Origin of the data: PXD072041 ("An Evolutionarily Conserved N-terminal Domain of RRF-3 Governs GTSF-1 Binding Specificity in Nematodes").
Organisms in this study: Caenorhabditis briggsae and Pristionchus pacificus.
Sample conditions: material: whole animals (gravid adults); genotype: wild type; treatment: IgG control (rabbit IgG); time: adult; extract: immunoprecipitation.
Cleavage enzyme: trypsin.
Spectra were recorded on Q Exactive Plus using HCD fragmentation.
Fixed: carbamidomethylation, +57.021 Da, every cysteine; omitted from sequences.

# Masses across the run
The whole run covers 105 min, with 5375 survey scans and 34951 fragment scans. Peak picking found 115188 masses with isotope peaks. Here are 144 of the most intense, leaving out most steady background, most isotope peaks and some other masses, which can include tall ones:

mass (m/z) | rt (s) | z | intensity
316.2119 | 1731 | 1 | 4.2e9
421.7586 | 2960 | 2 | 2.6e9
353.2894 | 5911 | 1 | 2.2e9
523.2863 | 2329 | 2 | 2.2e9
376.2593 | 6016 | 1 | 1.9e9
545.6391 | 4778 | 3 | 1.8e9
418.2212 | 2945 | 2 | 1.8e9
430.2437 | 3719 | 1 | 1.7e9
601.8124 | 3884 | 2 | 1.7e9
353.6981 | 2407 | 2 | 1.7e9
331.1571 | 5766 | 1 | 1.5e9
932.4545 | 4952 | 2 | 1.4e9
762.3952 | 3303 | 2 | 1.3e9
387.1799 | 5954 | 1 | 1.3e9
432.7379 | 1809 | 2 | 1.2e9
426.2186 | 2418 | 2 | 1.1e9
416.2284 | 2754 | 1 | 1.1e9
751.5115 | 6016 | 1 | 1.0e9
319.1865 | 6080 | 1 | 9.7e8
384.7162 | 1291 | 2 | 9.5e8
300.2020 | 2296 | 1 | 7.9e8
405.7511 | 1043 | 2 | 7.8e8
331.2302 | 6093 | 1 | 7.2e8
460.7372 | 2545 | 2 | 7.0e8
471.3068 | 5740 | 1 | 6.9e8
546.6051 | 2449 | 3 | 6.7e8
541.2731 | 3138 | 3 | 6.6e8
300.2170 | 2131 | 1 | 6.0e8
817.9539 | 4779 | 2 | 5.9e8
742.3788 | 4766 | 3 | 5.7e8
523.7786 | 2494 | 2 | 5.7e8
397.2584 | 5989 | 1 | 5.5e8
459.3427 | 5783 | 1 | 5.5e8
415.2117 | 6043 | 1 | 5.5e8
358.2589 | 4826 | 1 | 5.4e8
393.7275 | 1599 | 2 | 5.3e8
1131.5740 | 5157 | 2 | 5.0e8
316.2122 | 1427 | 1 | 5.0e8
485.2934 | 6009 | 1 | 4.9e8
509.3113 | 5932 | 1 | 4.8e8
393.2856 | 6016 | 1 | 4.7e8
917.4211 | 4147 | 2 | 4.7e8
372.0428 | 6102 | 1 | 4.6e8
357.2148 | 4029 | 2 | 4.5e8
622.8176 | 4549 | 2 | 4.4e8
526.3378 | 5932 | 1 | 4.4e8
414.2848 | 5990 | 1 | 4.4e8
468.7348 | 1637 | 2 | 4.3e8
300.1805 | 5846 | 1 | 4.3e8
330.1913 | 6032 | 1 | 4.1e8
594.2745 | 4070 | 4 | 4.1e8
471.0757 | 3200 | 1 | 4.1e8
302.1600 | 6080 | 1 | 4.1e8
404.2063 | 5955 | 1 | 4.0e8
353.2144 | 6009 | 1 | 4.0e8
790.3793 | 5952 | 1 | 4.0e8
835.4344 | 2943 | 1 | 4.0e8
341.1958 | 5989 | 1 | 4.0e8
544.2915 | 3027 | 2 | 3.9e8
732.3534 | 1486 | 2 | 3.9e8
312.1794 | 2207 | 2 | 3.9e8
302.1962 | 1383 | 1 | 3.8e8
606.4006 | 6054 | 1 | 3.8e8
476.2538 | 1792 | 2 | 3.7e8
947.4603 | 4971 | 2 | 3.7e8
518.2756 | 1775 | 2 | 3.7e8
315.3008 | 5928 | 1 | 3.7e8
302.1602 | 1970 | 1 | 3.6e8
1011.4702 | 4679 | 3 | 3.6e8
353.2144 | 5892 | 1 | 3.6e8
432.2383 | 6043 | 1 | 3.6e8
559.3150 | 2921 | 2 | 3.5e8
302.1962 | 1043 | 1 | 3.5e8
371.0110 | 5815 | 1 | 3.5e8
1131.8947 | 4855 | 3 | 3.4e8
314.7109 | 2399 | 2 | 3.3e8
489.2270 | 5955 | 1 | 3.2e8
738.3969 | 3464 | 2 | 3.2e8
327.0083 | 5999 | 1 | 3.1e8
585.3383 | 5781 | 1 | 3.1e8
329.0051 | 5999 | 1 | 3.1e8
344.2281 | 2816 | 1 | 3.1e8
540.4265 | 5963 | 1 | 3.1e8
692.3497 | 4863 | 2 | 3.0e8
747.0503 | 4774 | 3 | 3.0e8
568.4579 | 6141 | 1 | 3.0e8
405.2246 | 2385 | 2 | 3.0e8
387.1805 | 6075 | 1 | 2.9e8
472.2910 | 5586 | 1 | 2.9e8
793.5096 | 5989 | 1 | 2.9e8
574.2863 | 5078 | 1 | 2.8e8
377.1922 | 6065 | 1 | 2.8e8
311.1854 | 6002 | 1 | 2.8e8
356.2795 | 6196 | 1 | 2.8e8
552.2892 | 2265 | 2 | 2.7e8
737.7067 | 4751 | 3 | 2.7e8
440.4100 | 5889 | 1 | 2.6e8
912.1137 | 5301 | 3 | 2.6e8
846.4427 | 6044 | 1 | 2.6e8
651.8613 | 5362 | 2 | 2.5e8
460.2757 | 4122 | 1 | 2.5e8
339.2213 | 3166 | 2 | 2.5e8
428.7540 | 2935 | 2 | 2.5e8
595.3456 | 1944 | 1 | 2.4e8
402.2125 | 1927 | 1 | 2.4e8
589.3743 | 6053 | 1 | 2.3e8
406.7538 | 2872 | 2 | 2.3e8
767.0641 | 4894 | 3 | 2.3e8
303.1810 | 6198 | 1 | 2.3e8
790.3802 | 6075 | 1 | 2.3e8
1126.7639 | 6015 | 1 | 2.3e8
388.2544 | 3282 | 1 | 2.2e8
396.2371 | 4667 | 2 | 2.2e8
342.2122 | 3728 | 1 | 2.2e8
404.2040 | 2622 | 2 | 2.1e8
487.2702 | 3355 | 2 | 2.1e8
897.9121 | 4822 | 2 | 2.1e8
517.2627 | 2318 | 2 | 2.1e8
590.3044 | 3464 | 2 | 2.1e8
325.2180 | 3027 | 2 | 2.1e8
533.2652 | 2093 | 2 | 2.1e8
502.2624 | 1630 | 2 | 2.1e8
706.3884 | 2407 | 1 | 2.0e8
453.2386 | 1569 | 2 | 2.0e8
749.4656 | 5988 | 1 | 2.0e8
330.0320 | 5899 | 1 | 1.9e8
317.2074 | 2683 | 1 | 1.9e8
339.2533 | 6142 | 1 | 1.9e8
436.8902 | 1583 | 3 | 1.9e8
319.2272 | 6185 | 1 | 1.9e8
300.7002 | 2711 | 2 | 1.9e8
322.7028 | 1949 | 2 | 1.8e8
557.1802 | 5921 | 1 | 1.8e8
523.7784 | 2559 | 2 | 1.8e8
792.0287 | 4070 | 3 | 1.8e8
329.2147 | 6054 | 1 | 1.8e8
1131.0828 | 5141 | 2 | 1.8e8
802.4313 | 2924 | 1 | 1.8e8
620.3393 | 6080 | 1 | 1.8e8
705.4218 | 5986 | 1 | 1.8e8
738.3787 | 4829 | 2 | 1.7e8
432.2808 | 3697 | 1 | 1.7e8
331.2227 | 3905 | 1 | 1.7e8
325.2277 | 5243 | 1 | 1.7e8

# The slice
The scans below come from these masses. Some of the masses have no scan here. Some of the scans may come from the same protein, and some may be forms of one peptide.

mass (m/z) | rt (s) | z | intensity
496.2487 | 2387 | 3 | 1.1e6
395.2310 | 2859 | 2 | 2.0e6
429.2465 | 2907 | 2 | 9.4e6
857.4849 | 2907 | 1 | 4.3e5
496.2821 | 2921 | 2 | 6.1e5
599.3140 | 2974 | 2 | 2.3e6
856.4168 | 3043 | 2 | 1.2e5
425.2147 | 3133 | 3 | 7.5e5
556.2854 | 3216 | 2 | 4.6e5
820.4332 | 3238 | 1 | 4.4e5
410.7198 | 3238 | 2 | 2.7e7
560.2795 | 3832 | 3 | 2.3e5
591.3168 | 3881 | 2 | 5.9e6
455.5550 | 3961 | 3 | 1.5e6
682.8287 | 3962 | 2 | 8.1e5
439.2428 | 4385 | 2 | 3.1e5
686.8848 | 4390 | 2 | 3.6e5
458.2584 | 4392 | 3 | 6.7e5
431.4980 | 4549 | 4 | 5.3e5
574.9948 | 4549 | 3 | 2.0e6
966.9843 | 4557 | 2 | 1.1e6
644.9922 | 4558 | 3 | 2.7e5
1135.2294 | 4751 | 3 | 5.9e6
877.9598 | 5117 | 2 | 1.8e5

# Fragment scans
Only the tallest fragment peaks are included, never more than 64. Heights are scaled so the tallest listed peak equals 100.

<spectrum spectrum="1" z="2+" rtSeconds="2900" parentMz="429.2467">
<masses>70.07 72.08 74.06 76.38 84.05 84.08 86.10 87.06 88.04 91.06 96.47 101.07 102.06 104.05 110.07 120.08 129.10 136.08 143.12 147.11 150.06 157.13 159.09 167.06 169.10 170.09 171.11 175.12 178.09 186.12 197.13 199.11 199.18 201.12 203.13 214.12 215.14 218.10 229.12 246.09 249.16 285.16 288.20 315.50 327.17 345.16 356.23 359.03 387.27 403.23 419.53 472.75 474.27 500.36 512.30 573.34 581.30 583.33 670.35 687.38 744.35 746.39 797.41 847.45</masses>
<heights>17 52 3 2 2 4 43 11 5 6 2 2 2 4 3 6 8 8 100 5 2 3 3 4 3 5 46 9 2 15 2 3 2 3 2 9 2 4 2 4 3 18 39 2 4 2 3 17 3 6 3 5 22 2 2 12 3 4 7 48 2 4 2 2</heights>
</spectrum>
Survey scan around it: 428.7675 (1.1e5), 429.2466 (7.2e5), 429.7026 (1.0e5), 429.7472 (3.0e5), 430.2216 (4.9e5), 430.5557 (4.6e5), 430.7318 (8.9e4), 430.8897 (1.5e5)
First choice: AVNVADLR
Probability: 99%
Fragment ions: 72.08 imm(V) | 86.10 imm(L/I) | 87.06 imm(N) | 88.04 imm(D) | 143.12 a2 | 171.11 b2 | 175.12 y1 | 186.12 int. VN-CO | 201.12 int. DL-CO | 214.12 int. VN | 229.12 int. DL | 285.16 b3 | 288.20 y2 | 403.23 y3 | 474.27 y4 | 573.34 y5 | 670.35 y6-NH3 | 687.38 y6

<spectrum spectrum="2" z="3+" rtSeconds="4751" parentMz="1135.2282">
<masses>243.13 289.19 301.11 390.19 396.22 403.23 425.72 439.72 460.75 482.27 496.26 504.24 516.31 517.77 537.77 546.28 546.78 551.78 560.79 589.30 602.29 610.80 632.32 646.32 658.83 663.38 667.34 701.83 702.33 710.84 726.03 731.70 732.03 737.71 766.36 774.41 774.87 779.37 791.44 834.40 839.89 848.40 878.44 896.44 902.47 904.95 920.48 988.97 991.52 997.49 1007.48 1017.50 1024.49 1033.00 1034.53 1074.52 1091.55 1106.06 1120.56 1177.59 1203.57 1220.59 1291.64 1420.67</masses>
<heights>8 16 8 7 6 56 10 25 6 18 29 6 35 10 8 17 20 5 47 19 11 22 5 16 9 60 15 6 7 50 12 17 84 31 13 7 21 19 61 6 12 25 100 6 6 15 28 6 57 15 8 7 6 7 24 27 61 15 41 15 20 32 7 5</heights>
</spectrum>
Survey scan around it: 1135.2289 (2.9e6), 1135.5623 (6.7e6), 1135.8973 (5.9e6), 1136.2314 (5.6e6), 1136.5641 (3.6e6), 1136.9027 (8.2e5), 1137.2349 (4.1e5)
First choice: unassigned

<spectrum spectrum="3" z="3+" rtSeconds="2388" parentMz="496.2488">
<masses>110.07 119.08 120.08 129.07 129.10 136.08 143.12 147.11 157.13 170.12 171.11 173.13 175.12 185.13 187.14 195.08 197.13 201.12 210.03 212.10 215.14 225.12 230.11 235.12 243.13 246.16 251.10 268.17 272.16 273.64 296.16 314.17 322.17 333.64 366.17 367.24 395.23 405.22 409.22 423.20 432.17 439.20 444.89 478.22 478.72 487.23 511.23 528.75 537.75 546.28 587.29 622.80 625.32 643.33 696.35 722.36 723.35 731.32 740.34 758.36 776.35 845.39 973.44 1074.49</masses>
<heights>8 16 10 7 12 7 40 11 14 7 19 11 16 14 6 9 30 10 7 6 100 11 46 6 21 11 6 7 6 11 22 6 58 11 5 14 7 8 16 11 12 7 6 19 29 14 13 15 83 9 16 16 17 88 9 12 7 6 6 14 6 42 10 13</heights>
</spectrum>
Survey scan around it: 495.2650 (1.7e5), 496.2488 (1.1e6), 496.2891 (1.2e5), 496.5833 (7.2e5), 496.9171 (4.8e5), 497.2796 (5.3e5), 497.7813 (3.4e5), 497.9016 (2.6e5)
First choice: EIAVTQSDPHYAR
Probability: 99%
Fragment ions: 110.07 imm(H) | 136.08 imm(Y) | 143.12 int. AV-CO | 157.13 int. IA-CO | 171.11 int. AV | 173.13 int. VT-CO | 175.12 y1 | 185.13 int. IA | 201.12 int. VT | 212.10 int. TQ-H2O | 215.14 a2 | 225.12 b2-H2O | 230.11 int. TQ | 235.12 int. PH | 243.13 b2 | 246.16 y2 | 272.16 int. AVT | 273.64 y4²⁺ | 296.16 b3-H2O | 314.17 b3 | 322.17 y5²⁺ | 395.23 b4-H2O | 409.22 y3 | 423.20 y7²⁺ | 432.17 int. TQSD | 478.22 y8-H2O²⁺ | 478.72 y8-NH3²⁺ | 487.23 y8²⁺ | 528.75 y9-H2O²⁺ | 537.75 y9²⁺ | 546.28 y4 | 587.29 y10²⁺ | 622.80 y11²⁺ | 625.32 b6-NH3 | 643.33 y5 | 758.36 y6 | 845.39 y7 | 973.44 y8 | 1074.49 y9

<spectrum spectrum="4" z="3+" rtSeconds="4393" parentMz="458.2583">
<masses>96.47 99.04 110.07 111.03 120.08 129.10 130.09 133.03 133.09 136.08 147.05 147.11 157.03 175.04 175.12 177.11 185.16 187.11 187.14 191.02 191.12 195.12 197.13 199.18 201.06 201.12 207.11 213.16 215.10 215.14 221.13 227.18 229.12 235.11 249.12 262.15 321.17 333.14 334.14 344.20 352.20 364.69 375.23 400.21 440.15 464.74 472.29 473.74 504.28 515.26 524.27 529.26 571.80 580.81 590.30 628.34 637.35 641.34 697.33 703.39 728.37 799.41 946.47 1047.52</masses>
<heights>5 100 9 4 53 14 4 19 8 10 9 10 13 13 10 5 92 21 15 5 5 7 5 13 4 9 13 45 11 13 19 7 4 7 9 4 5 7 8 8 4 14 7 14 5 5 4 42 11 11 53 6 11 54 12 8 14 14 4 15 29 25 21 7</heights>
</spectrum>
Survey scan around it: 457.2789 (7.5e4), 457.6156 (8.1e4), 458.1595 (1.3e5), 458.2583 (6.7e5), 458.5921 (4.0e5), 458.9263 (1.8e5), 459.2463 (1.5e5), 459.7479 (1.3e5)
First choice: VLLTFASHELSR
Probability: 99%
Fragment ions: 110.07 imm(H) | 120.08 imm(F) | 175.12 y1 | 185.16 a2 | 187.14 int. LT-CO | 197.13 int. LT-H2O | 199.18 int. LL-CO | 201.12 int. LS | 213.16 b2 | 215.14 int. LT | 221.13 int. TF-CO | 227.18 int. LL | 249.12 int. TF | 262.15 y2 | 321.17 y5²⁺ | 364.69 y6²⁺ | 375.23 y3 | 400.21 y7²⁺ | 464.74 y8-H2O²⁺ | 473.74 y8²⁺ | 504.28 y4 | 515.26 y9-H2O²⁺ | 524.27 y9²⁺ | 571.80 y10-H2O²⁺ | 580.81 y10²⁺ | 628.34 y11-H2O²⁺ | 637.35 y11²⁺ | 641.34 y5 | 728.37 y6 | 799.41 y7 | 946.47 y8 | 1047.52 y9

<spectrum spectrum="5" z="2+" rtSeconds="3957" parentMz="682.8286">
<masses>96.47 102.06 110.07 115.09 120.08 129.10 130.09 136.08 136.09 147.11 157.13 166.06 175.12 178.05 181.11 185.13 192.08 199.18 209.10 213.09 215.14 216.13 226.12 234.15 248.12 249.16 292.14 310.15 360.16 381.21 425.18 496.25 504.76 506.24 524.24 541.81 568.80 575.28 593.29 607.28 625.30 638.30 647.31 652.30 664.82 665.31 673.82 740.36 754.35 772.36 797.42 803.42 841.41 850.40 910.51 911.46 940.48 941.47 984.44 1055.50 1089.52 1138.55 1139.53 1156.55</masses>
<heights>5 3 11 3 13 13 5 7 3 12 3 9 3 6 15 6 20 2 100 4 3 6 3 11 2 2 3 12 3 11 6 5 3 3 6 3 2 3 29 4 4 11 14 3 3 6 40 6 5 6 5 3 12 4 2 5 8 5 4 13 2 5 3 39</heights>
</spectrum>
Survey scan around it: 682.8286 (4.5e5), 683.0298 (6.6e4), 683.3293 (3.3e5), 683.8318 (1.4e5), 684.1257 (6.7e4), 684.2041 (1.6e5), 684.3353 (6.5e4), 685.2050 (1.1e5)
First choice: AHTDVTFPDFSK
Probability: 99%
Fragment ions: 110.07 imm(H) | 120.08 imm(F) | 129.10 y1-H2O | 130.09 y1-NH3 | 147.11 y1 | 181.11 a2 | 209.10 b2 | 213.09 int. PD | 216.13 y2-H2O | 234.15 y2 | 292.14 b3-H2O | 310.15 b3 | 360.16 int. FPD | 381.21 y3 | 425.18 b4 | 496.25 a5 | 506.24 b5-H2O | 524.24 b5 | 575.28 y5-H2O | 593.29 y5 | 607.28 b6-H2O | 625.30 b6 | 638.30 y11-H2O²⁺ | 647.31 y11²⁺ | 673.82 precursor-H2O²⁺ | 740.36 y6 | 754.35 b7-H2O | 772.36 b7 | 841.41 y7 | 940.48 y8 | 984.44 b9 | 1055.50 y9 | 1138.55 y10-H2O | 1139.53 y10-NH3 | 1156.55 y10

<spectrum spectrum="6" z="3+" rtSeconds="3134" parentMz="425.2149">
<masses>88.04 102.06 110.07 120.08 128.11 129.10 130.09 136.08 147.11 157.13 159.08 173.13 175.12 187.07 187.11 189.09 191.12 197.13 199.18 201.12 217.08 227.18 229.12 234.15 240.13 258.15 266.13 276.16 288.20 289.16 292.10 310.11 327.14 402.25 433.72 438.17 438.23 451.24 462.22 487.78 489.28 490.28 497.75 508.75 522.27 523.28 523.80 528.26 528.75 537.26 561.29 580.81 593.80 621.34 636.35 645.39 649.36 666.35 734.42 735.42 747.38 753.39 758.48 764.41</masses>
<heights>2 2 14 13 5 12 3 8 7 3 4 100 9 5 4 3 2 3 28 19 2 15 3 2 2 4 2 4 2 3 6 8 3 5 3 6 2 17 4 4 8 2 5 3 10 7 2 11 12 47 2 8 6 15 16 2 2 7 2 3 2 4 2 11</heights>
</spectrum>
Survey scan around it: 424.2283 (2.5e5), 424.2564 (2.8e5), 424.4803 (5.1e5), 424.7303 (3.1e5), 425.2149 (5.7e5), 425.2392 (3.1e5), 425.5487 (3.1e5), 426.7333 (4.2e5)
First choice: SLGDHQFSLNR
Probability: 99%
Fragment ions: 88.04 imm(D) | 110.07 imm(H) | 120.08 imm(F) | 173.13 a2 | 175.12 y1 | 201.12 b2 | 240.13 b3-H2O | 258.15 b3 | 266.13 int. HQ | 289.16 y2 | 310.11 int. GDH | 402.25 y3 | 438.17 int. GDHQ | 451.24 y7²⁺ | 489.28 y4 | 508.75 y8²⁺ | 528.26 y9-H2O²⁺ | 528.75 y9-NH3²⁺ | 537.26 y9²⁺ | 593.80 y10²⁺ | 636.35 y5 | 747.38 y6-NH3 | 764.41 y6

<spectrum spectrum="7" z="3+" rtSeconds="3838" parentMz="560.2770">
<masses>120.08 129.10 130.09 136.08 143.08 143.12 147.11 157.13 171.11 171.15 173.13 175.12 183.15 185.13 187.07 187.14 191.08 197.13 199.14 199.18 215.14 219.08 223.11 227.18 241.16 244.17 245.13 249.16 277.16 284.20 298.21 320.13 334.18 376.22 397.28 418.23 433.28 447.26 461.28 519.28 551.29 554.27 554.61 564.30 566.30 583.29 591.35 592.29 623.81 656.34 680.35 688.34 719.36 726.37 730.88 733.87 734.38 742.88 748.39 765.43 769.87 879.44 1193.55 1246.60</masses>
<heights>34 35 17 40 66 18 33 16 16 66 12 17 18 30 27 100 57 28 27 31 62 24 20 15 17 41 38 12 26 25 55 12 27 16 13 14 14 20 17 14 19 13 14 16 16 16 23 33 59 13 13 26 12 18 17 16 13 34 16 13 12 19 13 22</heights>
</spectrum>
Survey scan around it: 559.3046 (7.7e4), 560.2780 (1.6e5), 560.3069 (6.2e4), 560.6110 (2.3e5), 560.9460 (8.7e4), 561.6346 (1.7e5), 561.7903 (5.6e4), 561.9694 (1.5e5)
First choice: SMTIDGSATSHPISFK
Probability: 90%
Fragment ions: 120.08 imm(F) | 129.10 y1-H2O | 130.09 y1-NH3 | 147.11 y1 | 191.08 a2 | 219.08 b2 | 277.16 y2-NH3 | 320.13 b3 | 566.30 y11²⁺ | 591.35 y5 | 623.81 y12²⁺ | 680.35 y13²⁺ | 730.88 y14²⁺ | 1246.60 y12

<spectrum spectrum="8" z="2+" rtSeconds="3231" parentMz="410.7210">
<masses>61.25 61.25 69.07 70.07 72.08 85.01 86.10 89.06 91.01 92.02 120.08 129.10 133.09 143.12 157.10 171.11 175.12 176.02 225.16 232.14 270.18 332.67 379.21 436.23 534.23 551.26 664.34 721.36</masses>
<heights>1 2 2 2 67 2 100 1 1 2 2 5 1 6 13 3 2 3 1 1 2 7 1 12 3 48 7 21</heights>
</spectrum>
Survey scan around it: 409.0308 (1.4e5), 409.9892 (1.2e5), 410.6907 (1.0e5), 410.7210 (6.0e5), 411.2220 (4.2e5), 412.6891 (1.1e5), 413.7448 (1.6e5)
First choice: VGIDNFR
Probability: 99%
Fragment ions: 72.08 imm(V) | 86.10 imm(L/I) | 120.08 imm(F) | 129.10 a2 | 143.12 int. GI-CO | 157.10 b2 | 171.11 int. GI | 175.12 y1 | 270.18 b3 | 332.67 y5²⁺ | 436.23 y3 | 534.23 y4-NH3 | 551.26 y4 | 664.34 y5 | 721.36 y6

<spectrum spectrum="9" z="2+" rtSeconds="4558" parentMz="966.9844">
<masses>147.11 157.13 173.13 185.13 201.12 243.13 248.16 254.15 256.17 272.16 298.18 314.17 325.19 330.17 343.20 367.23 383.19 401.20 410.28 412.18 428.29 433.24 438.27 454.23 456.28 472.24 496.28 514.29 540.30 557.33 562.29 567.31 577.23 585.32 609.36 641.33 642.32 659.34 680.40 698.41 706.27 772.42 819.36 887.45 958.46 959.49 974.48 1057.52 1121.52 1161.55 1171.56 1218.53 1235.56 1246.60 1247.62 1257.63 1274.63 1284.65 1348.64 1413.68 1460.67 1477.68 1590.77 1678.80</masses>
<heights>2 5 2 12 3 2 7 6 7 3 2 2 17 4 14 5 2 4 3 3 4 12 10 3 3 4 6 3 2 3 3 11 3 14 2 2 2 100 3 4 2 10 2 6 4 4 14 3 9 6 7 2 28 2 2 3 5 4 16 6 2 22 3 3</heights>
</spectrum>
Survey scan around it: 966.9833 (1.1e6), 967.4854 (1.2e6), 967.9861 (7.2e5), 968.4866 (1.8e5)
First choice: ALASIEINM[+15.9949]SDIPEGQTK
Probability: 99%
Fragment ions: 147.11 y1 | 157.13 a2 | 173.13 int. SI-CO | 185.13 b2 | 201.12 int. SI | 243.13 int. IE | 248.16 y2 | 254.15 int. LAS-H2O | 256.17 b3 | 272.16 int. LAS | 325.19 b4-H2O | 330.17 int. SIE | 343.20 b4 | 401.20 int. ASIE | 412.18 int. PEGQ | 428.29 a5 | 433.24 y4 | 438.27 b5-H2O | 456.28 b5 | 557.33 a6 | 562.29 y5 | 567.31 b6-H2O | 585.32 b6 | 641.33 y6-H2O | 659.34 y6 | 680.40 b7-H2O | 698.41 b7 | 772.42 y7 | 887.45 y8 | 958.46 precursor-NH3²⁺ | 959.49 b9 | 974.48 y9 | 1057.52 y10-CH4SO | 1121.52 y10 | 1161.55 b11 | 1171.56 y11-CH4SO | 1218.53 y11-NH3 | 1235.56 y11 | 1274.63 b12 | 1284.65 y12-CH4SO | 1348.64 y12 | 1413.68 y13-CH4SO | 1460.67 y13-NH3 | 1477.68 y13 | 1590.77 y14

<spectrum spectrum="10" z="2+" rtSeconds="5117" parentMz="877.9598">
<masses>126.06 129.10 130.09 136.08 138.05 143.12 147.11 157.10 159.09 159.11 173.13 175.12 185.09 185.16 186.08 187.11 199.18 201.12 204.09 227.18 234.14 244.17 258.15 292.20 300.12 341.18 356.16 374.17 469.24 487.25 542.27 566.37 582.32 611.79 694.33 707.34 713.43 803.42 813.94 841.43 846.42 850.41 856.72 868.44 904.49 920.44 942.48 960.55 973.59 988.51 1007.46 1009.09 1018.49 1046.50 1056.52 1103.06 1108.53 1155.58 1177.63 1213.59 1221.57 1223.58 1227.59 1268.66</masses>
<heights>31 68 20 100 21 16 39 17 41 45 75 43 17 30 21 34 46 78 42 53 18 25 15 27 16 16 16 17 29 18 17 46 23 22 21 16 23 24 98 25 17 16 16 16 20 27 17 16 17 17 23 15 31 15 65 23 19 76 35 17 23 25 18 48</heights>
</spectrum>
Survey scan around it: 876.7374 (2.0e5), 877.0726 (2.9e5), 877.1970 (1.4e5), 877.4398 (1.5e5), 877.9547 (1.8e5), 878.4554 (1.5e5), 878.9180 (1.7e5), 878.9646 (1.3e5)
First choice: SGQTLLVNTDALGFYR
Probability: 99%
Fragment ions: 136.08 imm(Y) | 175.12 y1 | 356.16 b4-H2O | 374.17 b4 | 469.24 b5-H2O | 487.25 b5 | 542.27 y4 | 582.32 b6-H2O | 841.43 y7 | 942.48 y8 | 1056.52 y9 | 1155.58 y10 | 1268.66 y11

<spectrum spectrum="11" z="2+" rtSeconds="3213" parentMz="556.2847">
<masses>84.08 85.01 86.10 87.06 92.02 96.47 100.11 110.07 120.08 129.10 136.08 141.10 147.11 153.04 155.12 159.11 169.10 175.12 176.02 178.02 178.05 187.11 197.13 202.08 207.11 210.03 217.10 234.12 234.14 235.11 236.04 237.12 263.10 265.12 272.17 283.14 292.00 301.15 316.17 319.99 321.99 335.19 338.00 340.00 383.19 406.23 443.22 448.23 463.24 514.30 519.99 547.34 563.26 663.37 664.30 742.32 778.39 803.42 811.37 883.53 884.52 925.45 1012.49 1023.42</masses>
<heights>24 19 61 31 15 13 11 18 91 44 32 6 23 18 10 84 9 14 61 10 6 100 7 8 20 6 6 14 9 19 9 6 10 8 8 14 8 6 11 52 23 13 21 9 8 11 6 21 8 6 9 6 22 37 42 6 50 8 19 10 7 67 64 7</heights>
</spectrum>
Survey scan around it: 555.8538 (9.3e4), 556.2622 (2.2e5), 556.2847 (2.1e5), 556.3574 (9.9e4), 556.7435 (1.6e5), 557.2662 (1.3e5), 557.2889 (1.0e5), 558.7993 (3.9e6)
First choice: VSFDGSIATSK
Probability: 99%
Fragment ions: 84.08 imm(K-NH3) | 86.10 imm(L/I) | 120.08 imm(F) | 129.10 y1-H2O | 147.11 y1 | 159.11 a2 | 169.10 b2-H2O | 187.11 b2 | 207.11 int. SF-CO | 217.10 int. SF-H2O | 234.14 y2 | 235.11 int. SF | 263.10 int. FD | 316.17 b3-H2O | 335.19 y3 | 406.23 y4 | 463.24 y9²⁺ | 663.37 y7 | 778.39 y8 | 925.45 y9 | 1012.49 y10

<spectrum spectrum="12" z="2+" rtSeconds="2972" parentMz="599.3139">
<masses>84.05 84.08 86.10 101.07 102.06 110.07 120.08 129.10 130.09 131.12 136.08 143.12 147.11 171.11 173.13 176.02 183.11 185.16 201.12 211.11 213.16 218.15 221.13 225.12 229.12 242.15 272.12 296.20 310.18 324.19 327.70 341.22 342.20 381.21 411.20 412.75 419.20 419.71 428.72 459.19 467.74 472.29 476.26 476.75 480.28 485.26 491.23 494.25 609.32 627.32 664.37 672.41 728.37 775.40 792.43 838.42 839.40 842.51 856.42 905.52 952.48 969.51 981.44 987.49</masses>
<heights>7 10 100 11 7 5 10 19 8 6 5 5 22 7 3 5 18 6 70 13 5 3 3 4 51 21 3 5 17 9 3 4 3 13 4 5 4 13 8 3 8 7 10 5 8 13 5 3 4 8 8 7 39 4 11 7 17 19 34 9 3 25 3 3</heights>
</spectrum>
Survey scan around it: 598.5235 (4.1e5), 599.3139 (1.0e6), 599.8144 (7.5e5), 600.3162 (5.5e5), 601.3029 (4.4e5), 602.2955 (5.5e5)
First choice: EVIQTM[+15.9949]VAYK
Probability: 99%
Fragment ions: 84.05 imm(E-H2O) | 84.08 imm(K-NH3) | 86.10 imm(L/I) | 101.07 imm(Q) | 102.06 a1 | 129.10 y1-H2O | 130.09 y1-NH3 | 136.08 imm(Y) | 143.12 int. VA-CO | 147.11 y1 | 171.11 int. VA | 185.16 int. VI-CO | 201.12 a2 | 211.11 b2-H2O | 213.16 int. VI | 229.12 b2 | 242.15 int. IQ | 310.18 y2 | 324.19 b3-H2O | 341.22 int. VIQ | 342.20 b3 | 381.21 y3 | 419.20 int. TM[+15.9949]VA | 419.71 y7-H2O²⁺ | 428.72 y7²⁺ | 476.26 y8-H2O²⁺ | 480.28 y4 | 485.26 y8²⁺ | 627.32 y5 | 664.37 y6-CH4SO | 728.37 y6 | 792.43 y7-CH4SO | 838.42 y7-H2O | 839.40 y7-NH3 | 856.42 y7 | 905.52 y8-CH4SO | 952.48 y8-NH3 | 969.51 y8

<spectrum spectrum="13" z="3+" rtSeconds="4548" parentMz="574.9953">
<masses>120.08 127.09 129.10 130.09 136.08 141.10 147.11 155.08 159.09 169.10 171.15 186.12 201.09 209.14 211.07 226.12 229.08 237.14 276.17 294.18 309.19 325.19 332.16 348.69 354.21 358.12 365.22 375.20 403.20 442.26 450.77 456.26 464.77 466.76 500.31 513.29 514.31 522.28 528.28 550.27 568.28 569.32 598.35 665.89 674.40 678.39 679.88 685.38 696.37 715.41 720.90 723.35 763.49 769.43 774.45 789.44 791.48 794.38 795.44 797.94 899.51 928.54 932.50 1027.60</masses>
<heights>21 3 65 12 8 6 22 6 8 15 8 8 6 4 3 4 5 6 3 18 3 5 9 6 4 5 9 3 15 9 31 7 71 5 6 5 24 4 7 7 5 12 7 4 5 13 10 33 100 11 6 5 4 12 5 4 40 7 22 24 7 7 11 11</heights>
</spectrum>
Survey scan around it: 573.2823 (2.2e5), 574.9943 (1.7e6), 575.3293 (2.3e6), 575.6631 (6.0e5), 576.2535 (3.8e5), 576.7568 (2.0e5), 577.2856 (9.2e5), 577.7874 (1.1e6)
First choice: KGPAPLNLHVPAYAFK
Probability: 99%
Fragment ions: 120.08 imm(F) | 127.09 int. GP-CO | 129.10 y1-H2O | 130.09 y1-NH3 | 136.08 imm(Y) | 147.11 y1 | 155.08 int. GP | 169.10 b2-NH3 | 186.12 b2 | 209.14 int. HV-CO | 226.12 int. GPA | 237.14 int. HV | 276.17 y2-H2O | 294.18 y2 | 325.19 int. PLN | 332.16 int. PAY | 348.69 y6²⁺ | 354.21 b4 | 365.22 y3 | 403.20 int. PAYA | 456.26 b9-NH3²⁺ | 464.77 b9²⁺ | 466.76 y8²⁺ | 513.29 y14³⁺ | 514.31 b10²⁺ | 528.28 y4 | 550.27 int. PAYAF | 569.32 precursor-NH3³⁺ | 598.35 b12²⁺ | 674.40 int. PLNLHV | 678.39 b7 | 679.88 b13²⁺ | 685.38 y12²⁺ | 696.37 y6 | 715.41 b14²⁺ | 720.90 y13²⁺ | 763.49 a8 | 769.43 y14²⁺ | 774.45 b8-NH3 | 791.48 b8 | 795.44 y7 | 797.94 y15²⁺ | 928.54 b9 | 932.50 y8 | 1027.60 b10

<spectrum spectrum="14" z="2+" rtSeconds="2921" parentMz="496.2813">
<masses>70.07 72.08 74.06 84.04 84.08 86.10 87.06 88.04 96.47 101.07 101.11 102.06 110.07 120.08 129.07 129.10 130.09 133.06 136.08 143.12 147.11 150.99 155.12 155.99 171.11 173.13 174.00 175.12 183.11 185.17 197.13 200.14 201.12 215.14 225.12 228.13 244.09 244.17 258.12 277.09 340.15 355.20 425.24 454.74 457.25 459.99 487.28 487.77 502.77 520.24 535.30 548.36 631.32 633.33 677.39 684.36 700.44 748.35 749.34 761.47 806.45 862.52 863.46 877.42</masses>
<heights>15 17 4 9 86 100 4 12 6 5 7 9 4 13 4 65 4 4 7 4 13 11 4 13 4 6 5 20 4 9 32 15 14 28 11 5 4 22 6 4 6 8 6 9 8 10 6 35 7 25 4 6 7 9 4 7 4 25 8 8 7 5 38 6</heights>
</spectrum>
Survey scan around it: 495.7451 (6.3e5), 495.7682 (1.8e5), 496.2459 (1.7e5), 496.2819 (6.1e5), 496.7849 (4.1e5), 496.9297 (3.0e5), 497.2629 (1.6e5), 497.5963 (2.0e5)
First choice: KGEEFILR
Probability: 99%
Fragment ions: 84.04 imm(E-H2O) | 84.08 imm(K-NH3) | 86.10 imm(L/I) | 101.11 a1 | 102.06 imm(E) | 120.08 imm(F) | 175.12 y1 | 487.28 precursor-H2O²⁺ | 487.77 precursor-NH3²⁺ | 548.36 y4 | 677.39 y5 | 806.45 y6 | 863.46 y7

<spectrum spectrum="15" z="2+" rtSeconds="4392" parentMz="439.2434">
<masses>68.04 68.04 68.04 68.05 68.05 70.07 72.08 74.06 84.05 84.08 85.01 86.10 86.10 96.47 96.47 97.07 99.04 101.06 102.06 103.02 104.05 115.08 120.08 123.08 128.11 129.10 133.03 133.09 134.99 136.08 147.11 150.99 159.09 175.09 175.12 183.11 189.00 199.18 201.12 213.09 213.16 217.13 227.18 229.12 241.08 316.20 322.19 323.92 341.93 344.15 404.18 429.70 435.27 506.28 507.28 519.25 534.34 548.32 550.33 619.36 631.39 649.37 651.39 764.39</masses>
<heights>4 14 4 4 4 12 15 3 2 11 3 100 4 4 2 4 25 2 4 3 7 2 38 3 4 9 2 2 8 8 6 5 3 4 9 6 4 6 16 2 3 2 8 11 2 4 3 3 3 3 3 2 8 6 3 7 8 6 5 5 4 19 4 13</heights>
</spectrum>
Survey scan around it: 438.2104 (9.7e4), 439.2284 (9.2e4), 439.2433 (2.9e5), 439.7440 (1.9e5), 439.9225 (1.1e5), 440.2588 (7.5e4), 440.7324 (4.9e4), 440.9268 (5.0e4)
First choice: LDDVLFR
Probability: 99%
Fragment ions: 72.08 imm(V) | 86.10 imm(L/I) | 120.08 imm(F) | 175.12 y1 | 201.12 a2 | 213.16 int. VL | 229.12 b2 | 322.19 y2 | 344.15 b3 | 435.27 y3 | 534.34 y4 | 649.37 y5 | 764.39 y6

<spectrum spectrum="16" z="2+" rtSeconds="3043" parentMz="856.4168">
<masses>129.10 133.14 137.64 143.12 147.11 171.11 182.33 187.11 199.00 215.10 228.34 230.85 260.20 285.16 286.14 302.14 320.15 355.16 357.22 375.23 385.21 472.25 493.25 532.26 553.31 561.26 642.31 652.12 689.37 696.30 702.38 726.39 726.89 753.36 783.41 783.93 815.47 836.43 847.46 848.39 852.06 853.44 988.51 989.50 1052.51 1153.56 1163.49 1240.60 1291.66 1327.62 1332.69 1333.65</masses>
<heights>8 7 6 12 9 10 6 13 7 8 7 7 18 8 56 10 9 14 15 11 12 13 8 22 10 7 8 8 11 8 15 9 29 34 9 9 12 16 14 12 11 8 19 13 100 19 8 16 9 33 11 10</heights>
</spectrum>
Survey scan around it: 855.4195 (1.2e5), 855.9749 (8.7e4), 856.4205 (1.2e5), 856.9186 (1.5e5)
First choice: AVDVSSTPTTPYAM[+15.9949]QK
Probability: 99%
Fragment ions: 129.10 y1-H2O | 143.12 a2 | 147.11 y1 | 171.11 b2 | 187.11 int. VS | 215.10 int. VD | 286.14 b3 | 302.14 int. DVS | 357.22 a4 | 385.21 b4 | 472.25 b5 | 493.25 y4 | 642.31 b7-H2O | 689.37 y6-CH4SO | 753.36 y6 | 988.51 y9-CH4SO | 1052.51 y9 | 1153.56 y10 | 1240.60 y11 | 1327.62 y12

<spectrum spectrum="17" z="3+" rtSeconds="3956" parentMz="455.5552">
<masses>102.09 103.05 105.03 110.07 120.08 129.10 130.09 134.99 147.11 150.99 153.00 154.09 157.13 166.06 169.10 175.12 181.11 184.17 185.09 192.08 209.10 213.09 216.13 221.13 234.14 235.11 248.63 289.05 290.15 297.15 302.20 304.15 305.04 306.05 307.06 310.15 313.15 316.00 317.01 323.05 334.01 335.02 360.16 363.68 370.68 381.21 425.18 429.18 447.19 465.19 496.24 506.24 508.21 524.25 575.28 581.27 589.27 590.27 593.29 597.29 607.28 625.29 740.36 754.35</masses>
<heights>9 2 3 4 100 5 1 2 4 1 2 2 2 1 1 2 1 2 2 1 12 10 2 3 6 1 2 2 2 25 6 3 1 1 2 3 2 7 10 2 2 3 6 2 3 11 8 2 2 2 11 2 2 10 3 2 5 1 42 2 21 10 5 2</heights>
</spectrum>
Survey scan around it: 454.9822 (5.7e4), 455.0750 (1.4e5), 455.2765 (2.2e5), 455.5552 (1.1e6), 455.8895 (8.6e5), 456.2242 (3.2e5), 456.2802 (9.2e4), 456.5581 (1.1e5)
The same neutral mass as scan 5, at another charge and at about the same time. Shared peaks include that scan's b4, b5, b6, y1, y2, y3, y5 and y6.
First choice: AHTDVTFPDFSK
Probability: 99%
Fragment ions: 110.07 imm(H) | 120.08 imm(F) | 129.10 y1-H2O | 130.09 y1-NH3 | 147.11 y1 | 181.11 a2 | 185.09 int. PD-CO | 209.10 b2 | 213.09 int. PD | 216.13 y2-H2O | 234.14 y2 | 235.11 int. FS | 297.15 y5²⁺ | 304.15 b6-H2O²⁺ | 310.15 b3 | 313.15 b6²⁺ | 360.16 int. FPD | 370.68 y6²⁺ | 381.21 y3 | 425.18 b4 | 447.19 int. PDFS | 496.24 y4 | 506.24 b5-H2O | 524.25 b5 | 575.28 y5-H2O | 593.29 y5 | 597.29 a6 | 607.28 b6-H2O | 625.29 b6 | 740.36 y6 | 754.35 b7-H2O

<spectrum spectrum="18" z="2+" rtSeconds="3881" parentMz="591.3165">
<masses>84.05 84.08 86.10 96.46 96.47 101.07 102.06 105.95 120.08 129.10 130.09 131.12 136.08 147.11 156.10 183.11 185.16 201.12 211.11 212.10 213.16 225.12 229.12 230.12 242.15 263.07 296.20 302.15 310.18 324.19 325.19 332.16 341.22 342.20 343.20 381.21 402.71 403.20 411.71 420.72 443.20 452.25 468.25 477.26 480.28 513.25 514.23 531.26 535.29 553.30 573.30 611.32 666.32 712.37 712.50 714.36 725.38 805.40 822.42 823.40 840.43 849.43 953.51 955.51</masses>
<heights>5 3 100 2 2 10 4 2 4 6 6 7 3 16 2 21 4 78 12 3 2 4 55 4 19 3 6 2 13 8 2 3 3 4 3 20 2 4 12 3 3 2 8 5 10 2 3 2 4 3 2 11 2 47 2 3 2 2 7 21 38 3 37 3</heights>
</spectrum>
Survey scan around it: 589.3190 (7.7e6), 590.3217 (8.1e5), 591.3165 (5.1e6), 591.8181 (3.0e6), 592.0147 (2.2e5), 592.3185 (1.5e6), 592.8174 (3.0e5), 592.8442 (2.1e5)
Against scan 12, this peptide measures about 15.99 Da lighter. Recurring here: scan 12's b2, b3, y1, y2, y3 and y4. Shifted by that mass, divided by the ion's charge: that scan's y5 to 611.32, y6 to 712.37, y7 to 840.43, y7²⁺ to 420.72, y8 to 953.51.
First choice: EVIQTMVAYK
Probability: 99%
Fragment ions: 84.05 imm(E-H2O) | 84.08 imm(K-NH3) | 86.10 imm(L/I) | 101.07 imm(Q) | 102.06 a1 | 129.10 y1-H2O | 130.09 y1-NH3 | 136.08 imm(Y) | 147.11 y1 | 185.16 int. VI-CO | 201.12 a2 | 211.11 b2-H2O | 213.16 int. VI | 229.12 b2 | 242.15 int. IQ | 302.15 int. MVA | 310.18 y2 | 324.19 b3-H2O | 332.16 int. TMV | 341.22 int. VIQ | 342.20 b3 | 343.20 int. IQT | 381.21 y3 | 403.20 int. TMVA | 411.71 y7-H2O²⁺ | 420.72 y7²⁺ | 452.25 b4-H2O | 468.25 y8-H2O²⁺ | 477.26 y8²⁺ | 480.28 y4 | 553.30 b5-H2O | 611.32 y5 | 712.37 y6 | 822.42 y7-H2O | 823.40 y7-NH3 | 840.43 y7 | 953.51 y8

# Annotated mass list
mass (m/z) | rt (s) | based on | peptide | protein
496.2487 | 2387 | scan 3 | EIAVTQSDPHYAR | Peptidase (A0A8R1UBG3)
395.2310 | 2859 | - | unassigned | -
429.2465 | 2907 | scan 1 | AVNVADLR | Cytochrome b-c1 complex subunit Rieske, mitochondrial (A0A2A6BY17)
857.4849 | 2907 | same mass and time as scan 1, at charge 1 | AVNVADLR | Cytochrome b-c1 complex subunit Rieske, mitochondrial (A0A2A6BY17)
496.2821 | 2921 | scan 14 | KGEEFILR | Peptidase (A0A8R1UBG3)
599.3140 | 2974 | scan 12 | EVIQTM[+15.9949]VAYK | Cytochrome b-c1 complex subunit Rieske, mitochondrial (A0A2A6BY17)
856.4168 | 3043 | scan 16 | AVDVSSTPTTPYAM[+15.9949]QK | Cytochrome b-c1 complex subunit Rieske, mitochondrial (A0A2A6BY17)
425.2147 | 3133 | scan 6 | SLGDHQFSLNR | Peptidase (A0A8R1UBG3)
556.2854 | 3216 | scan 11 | VSFDGSIATSK | Peptidase (A0A8R1UBG3)
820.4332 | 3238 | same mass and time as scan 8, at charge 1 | VGIDNFR | Peptidase (A0A8R1UBG3)
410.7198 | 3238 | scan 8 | VGIDNFR | Peptidase (A0A8R1UBG3)
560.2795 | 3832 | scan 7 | SMTIDGSATSHPISFK | Peptidase (A0A8R1UBG3)
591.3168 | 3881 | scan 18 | EVIQTMVAYK | Cytochrome b-c1 complex subunit Rieske, mitochondrial (A0A2A6BY17)
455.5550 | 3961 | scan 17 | AHTDVTFPDFSK | Cytochrome b-c1 complex subunit Rieske, mitochondrial (A0A2A6BY17)
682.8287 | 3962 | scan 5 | AHTDVTFPDFSK | Cytochrome b-c1 complex subunit Rieske, mitochondrial (A0A2A6BY17)
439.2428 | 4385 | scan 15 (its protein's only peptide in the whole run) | LDDVLFR | Acetyltransferase (A0A2A6CG34) (rests on one peptide)
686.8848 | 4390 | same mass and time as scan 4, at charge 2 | VLLTFASHELSR | Peptidase (A0A8R1UBG3)
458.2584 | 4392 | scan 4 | VLLTFASHELSR | Peptidase (A0A8R1UBG3)
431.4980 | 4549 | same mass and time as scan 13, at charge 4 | KGPAPLNLHVPAYAFK | Cytochrome b-c1 complex subunit Rieske, mitochondrial (A0A2A6BY17)
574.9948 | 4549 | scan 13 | KGPAPLNLHVPAYAFK | Cytochrome b-c1 complex subunit Rieske, mitochondrial (A0A2A6BY17)
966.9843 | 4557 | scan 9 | ALASIEINM[+15.9949]SDIPEGQTK | Cytochrome b-c1 complex subunit Rieske, mitochondrial (A0A2A6BY17)
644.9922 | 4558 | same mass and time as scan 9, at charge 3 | ALASIEINM[+15.9949]SDIPEGQTK | Cytochrome b-c1 complex subunit Rieske, mitochondrial (A0A2A6BY17)
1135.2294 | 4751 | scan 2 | unassigned | -
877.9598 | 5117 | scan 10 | SGQTLLVNTDALGFYR | Peptidase (A0A8R1UBG3)

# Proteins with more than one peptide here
- Scans 1, 5, 9, 12, 13, 16, 17 and 18: 6 peptides of Cytochrome b-c1 complex subunit Rieske, mitochondrial (WBGene00104131, A0A2A6BY17, Pristionchus pacificus). These scans cover residues 35-50, 79-90, 132-141, 149-166, 190-197 and 252-267 of its 276 residues.
- Scans 3, 4, 6, 7, 8, 10, 11 and 14: 8 peptides of Peptidase (WBGene00103729, A0A8R1UBG3, Pristionchus pacificus). These scans cover residues 295-305, 322-334, 614-620, 997-1008, 1400-1407, 1667-1682, 1842-1857 and 2125-2135 of its 2210 residues.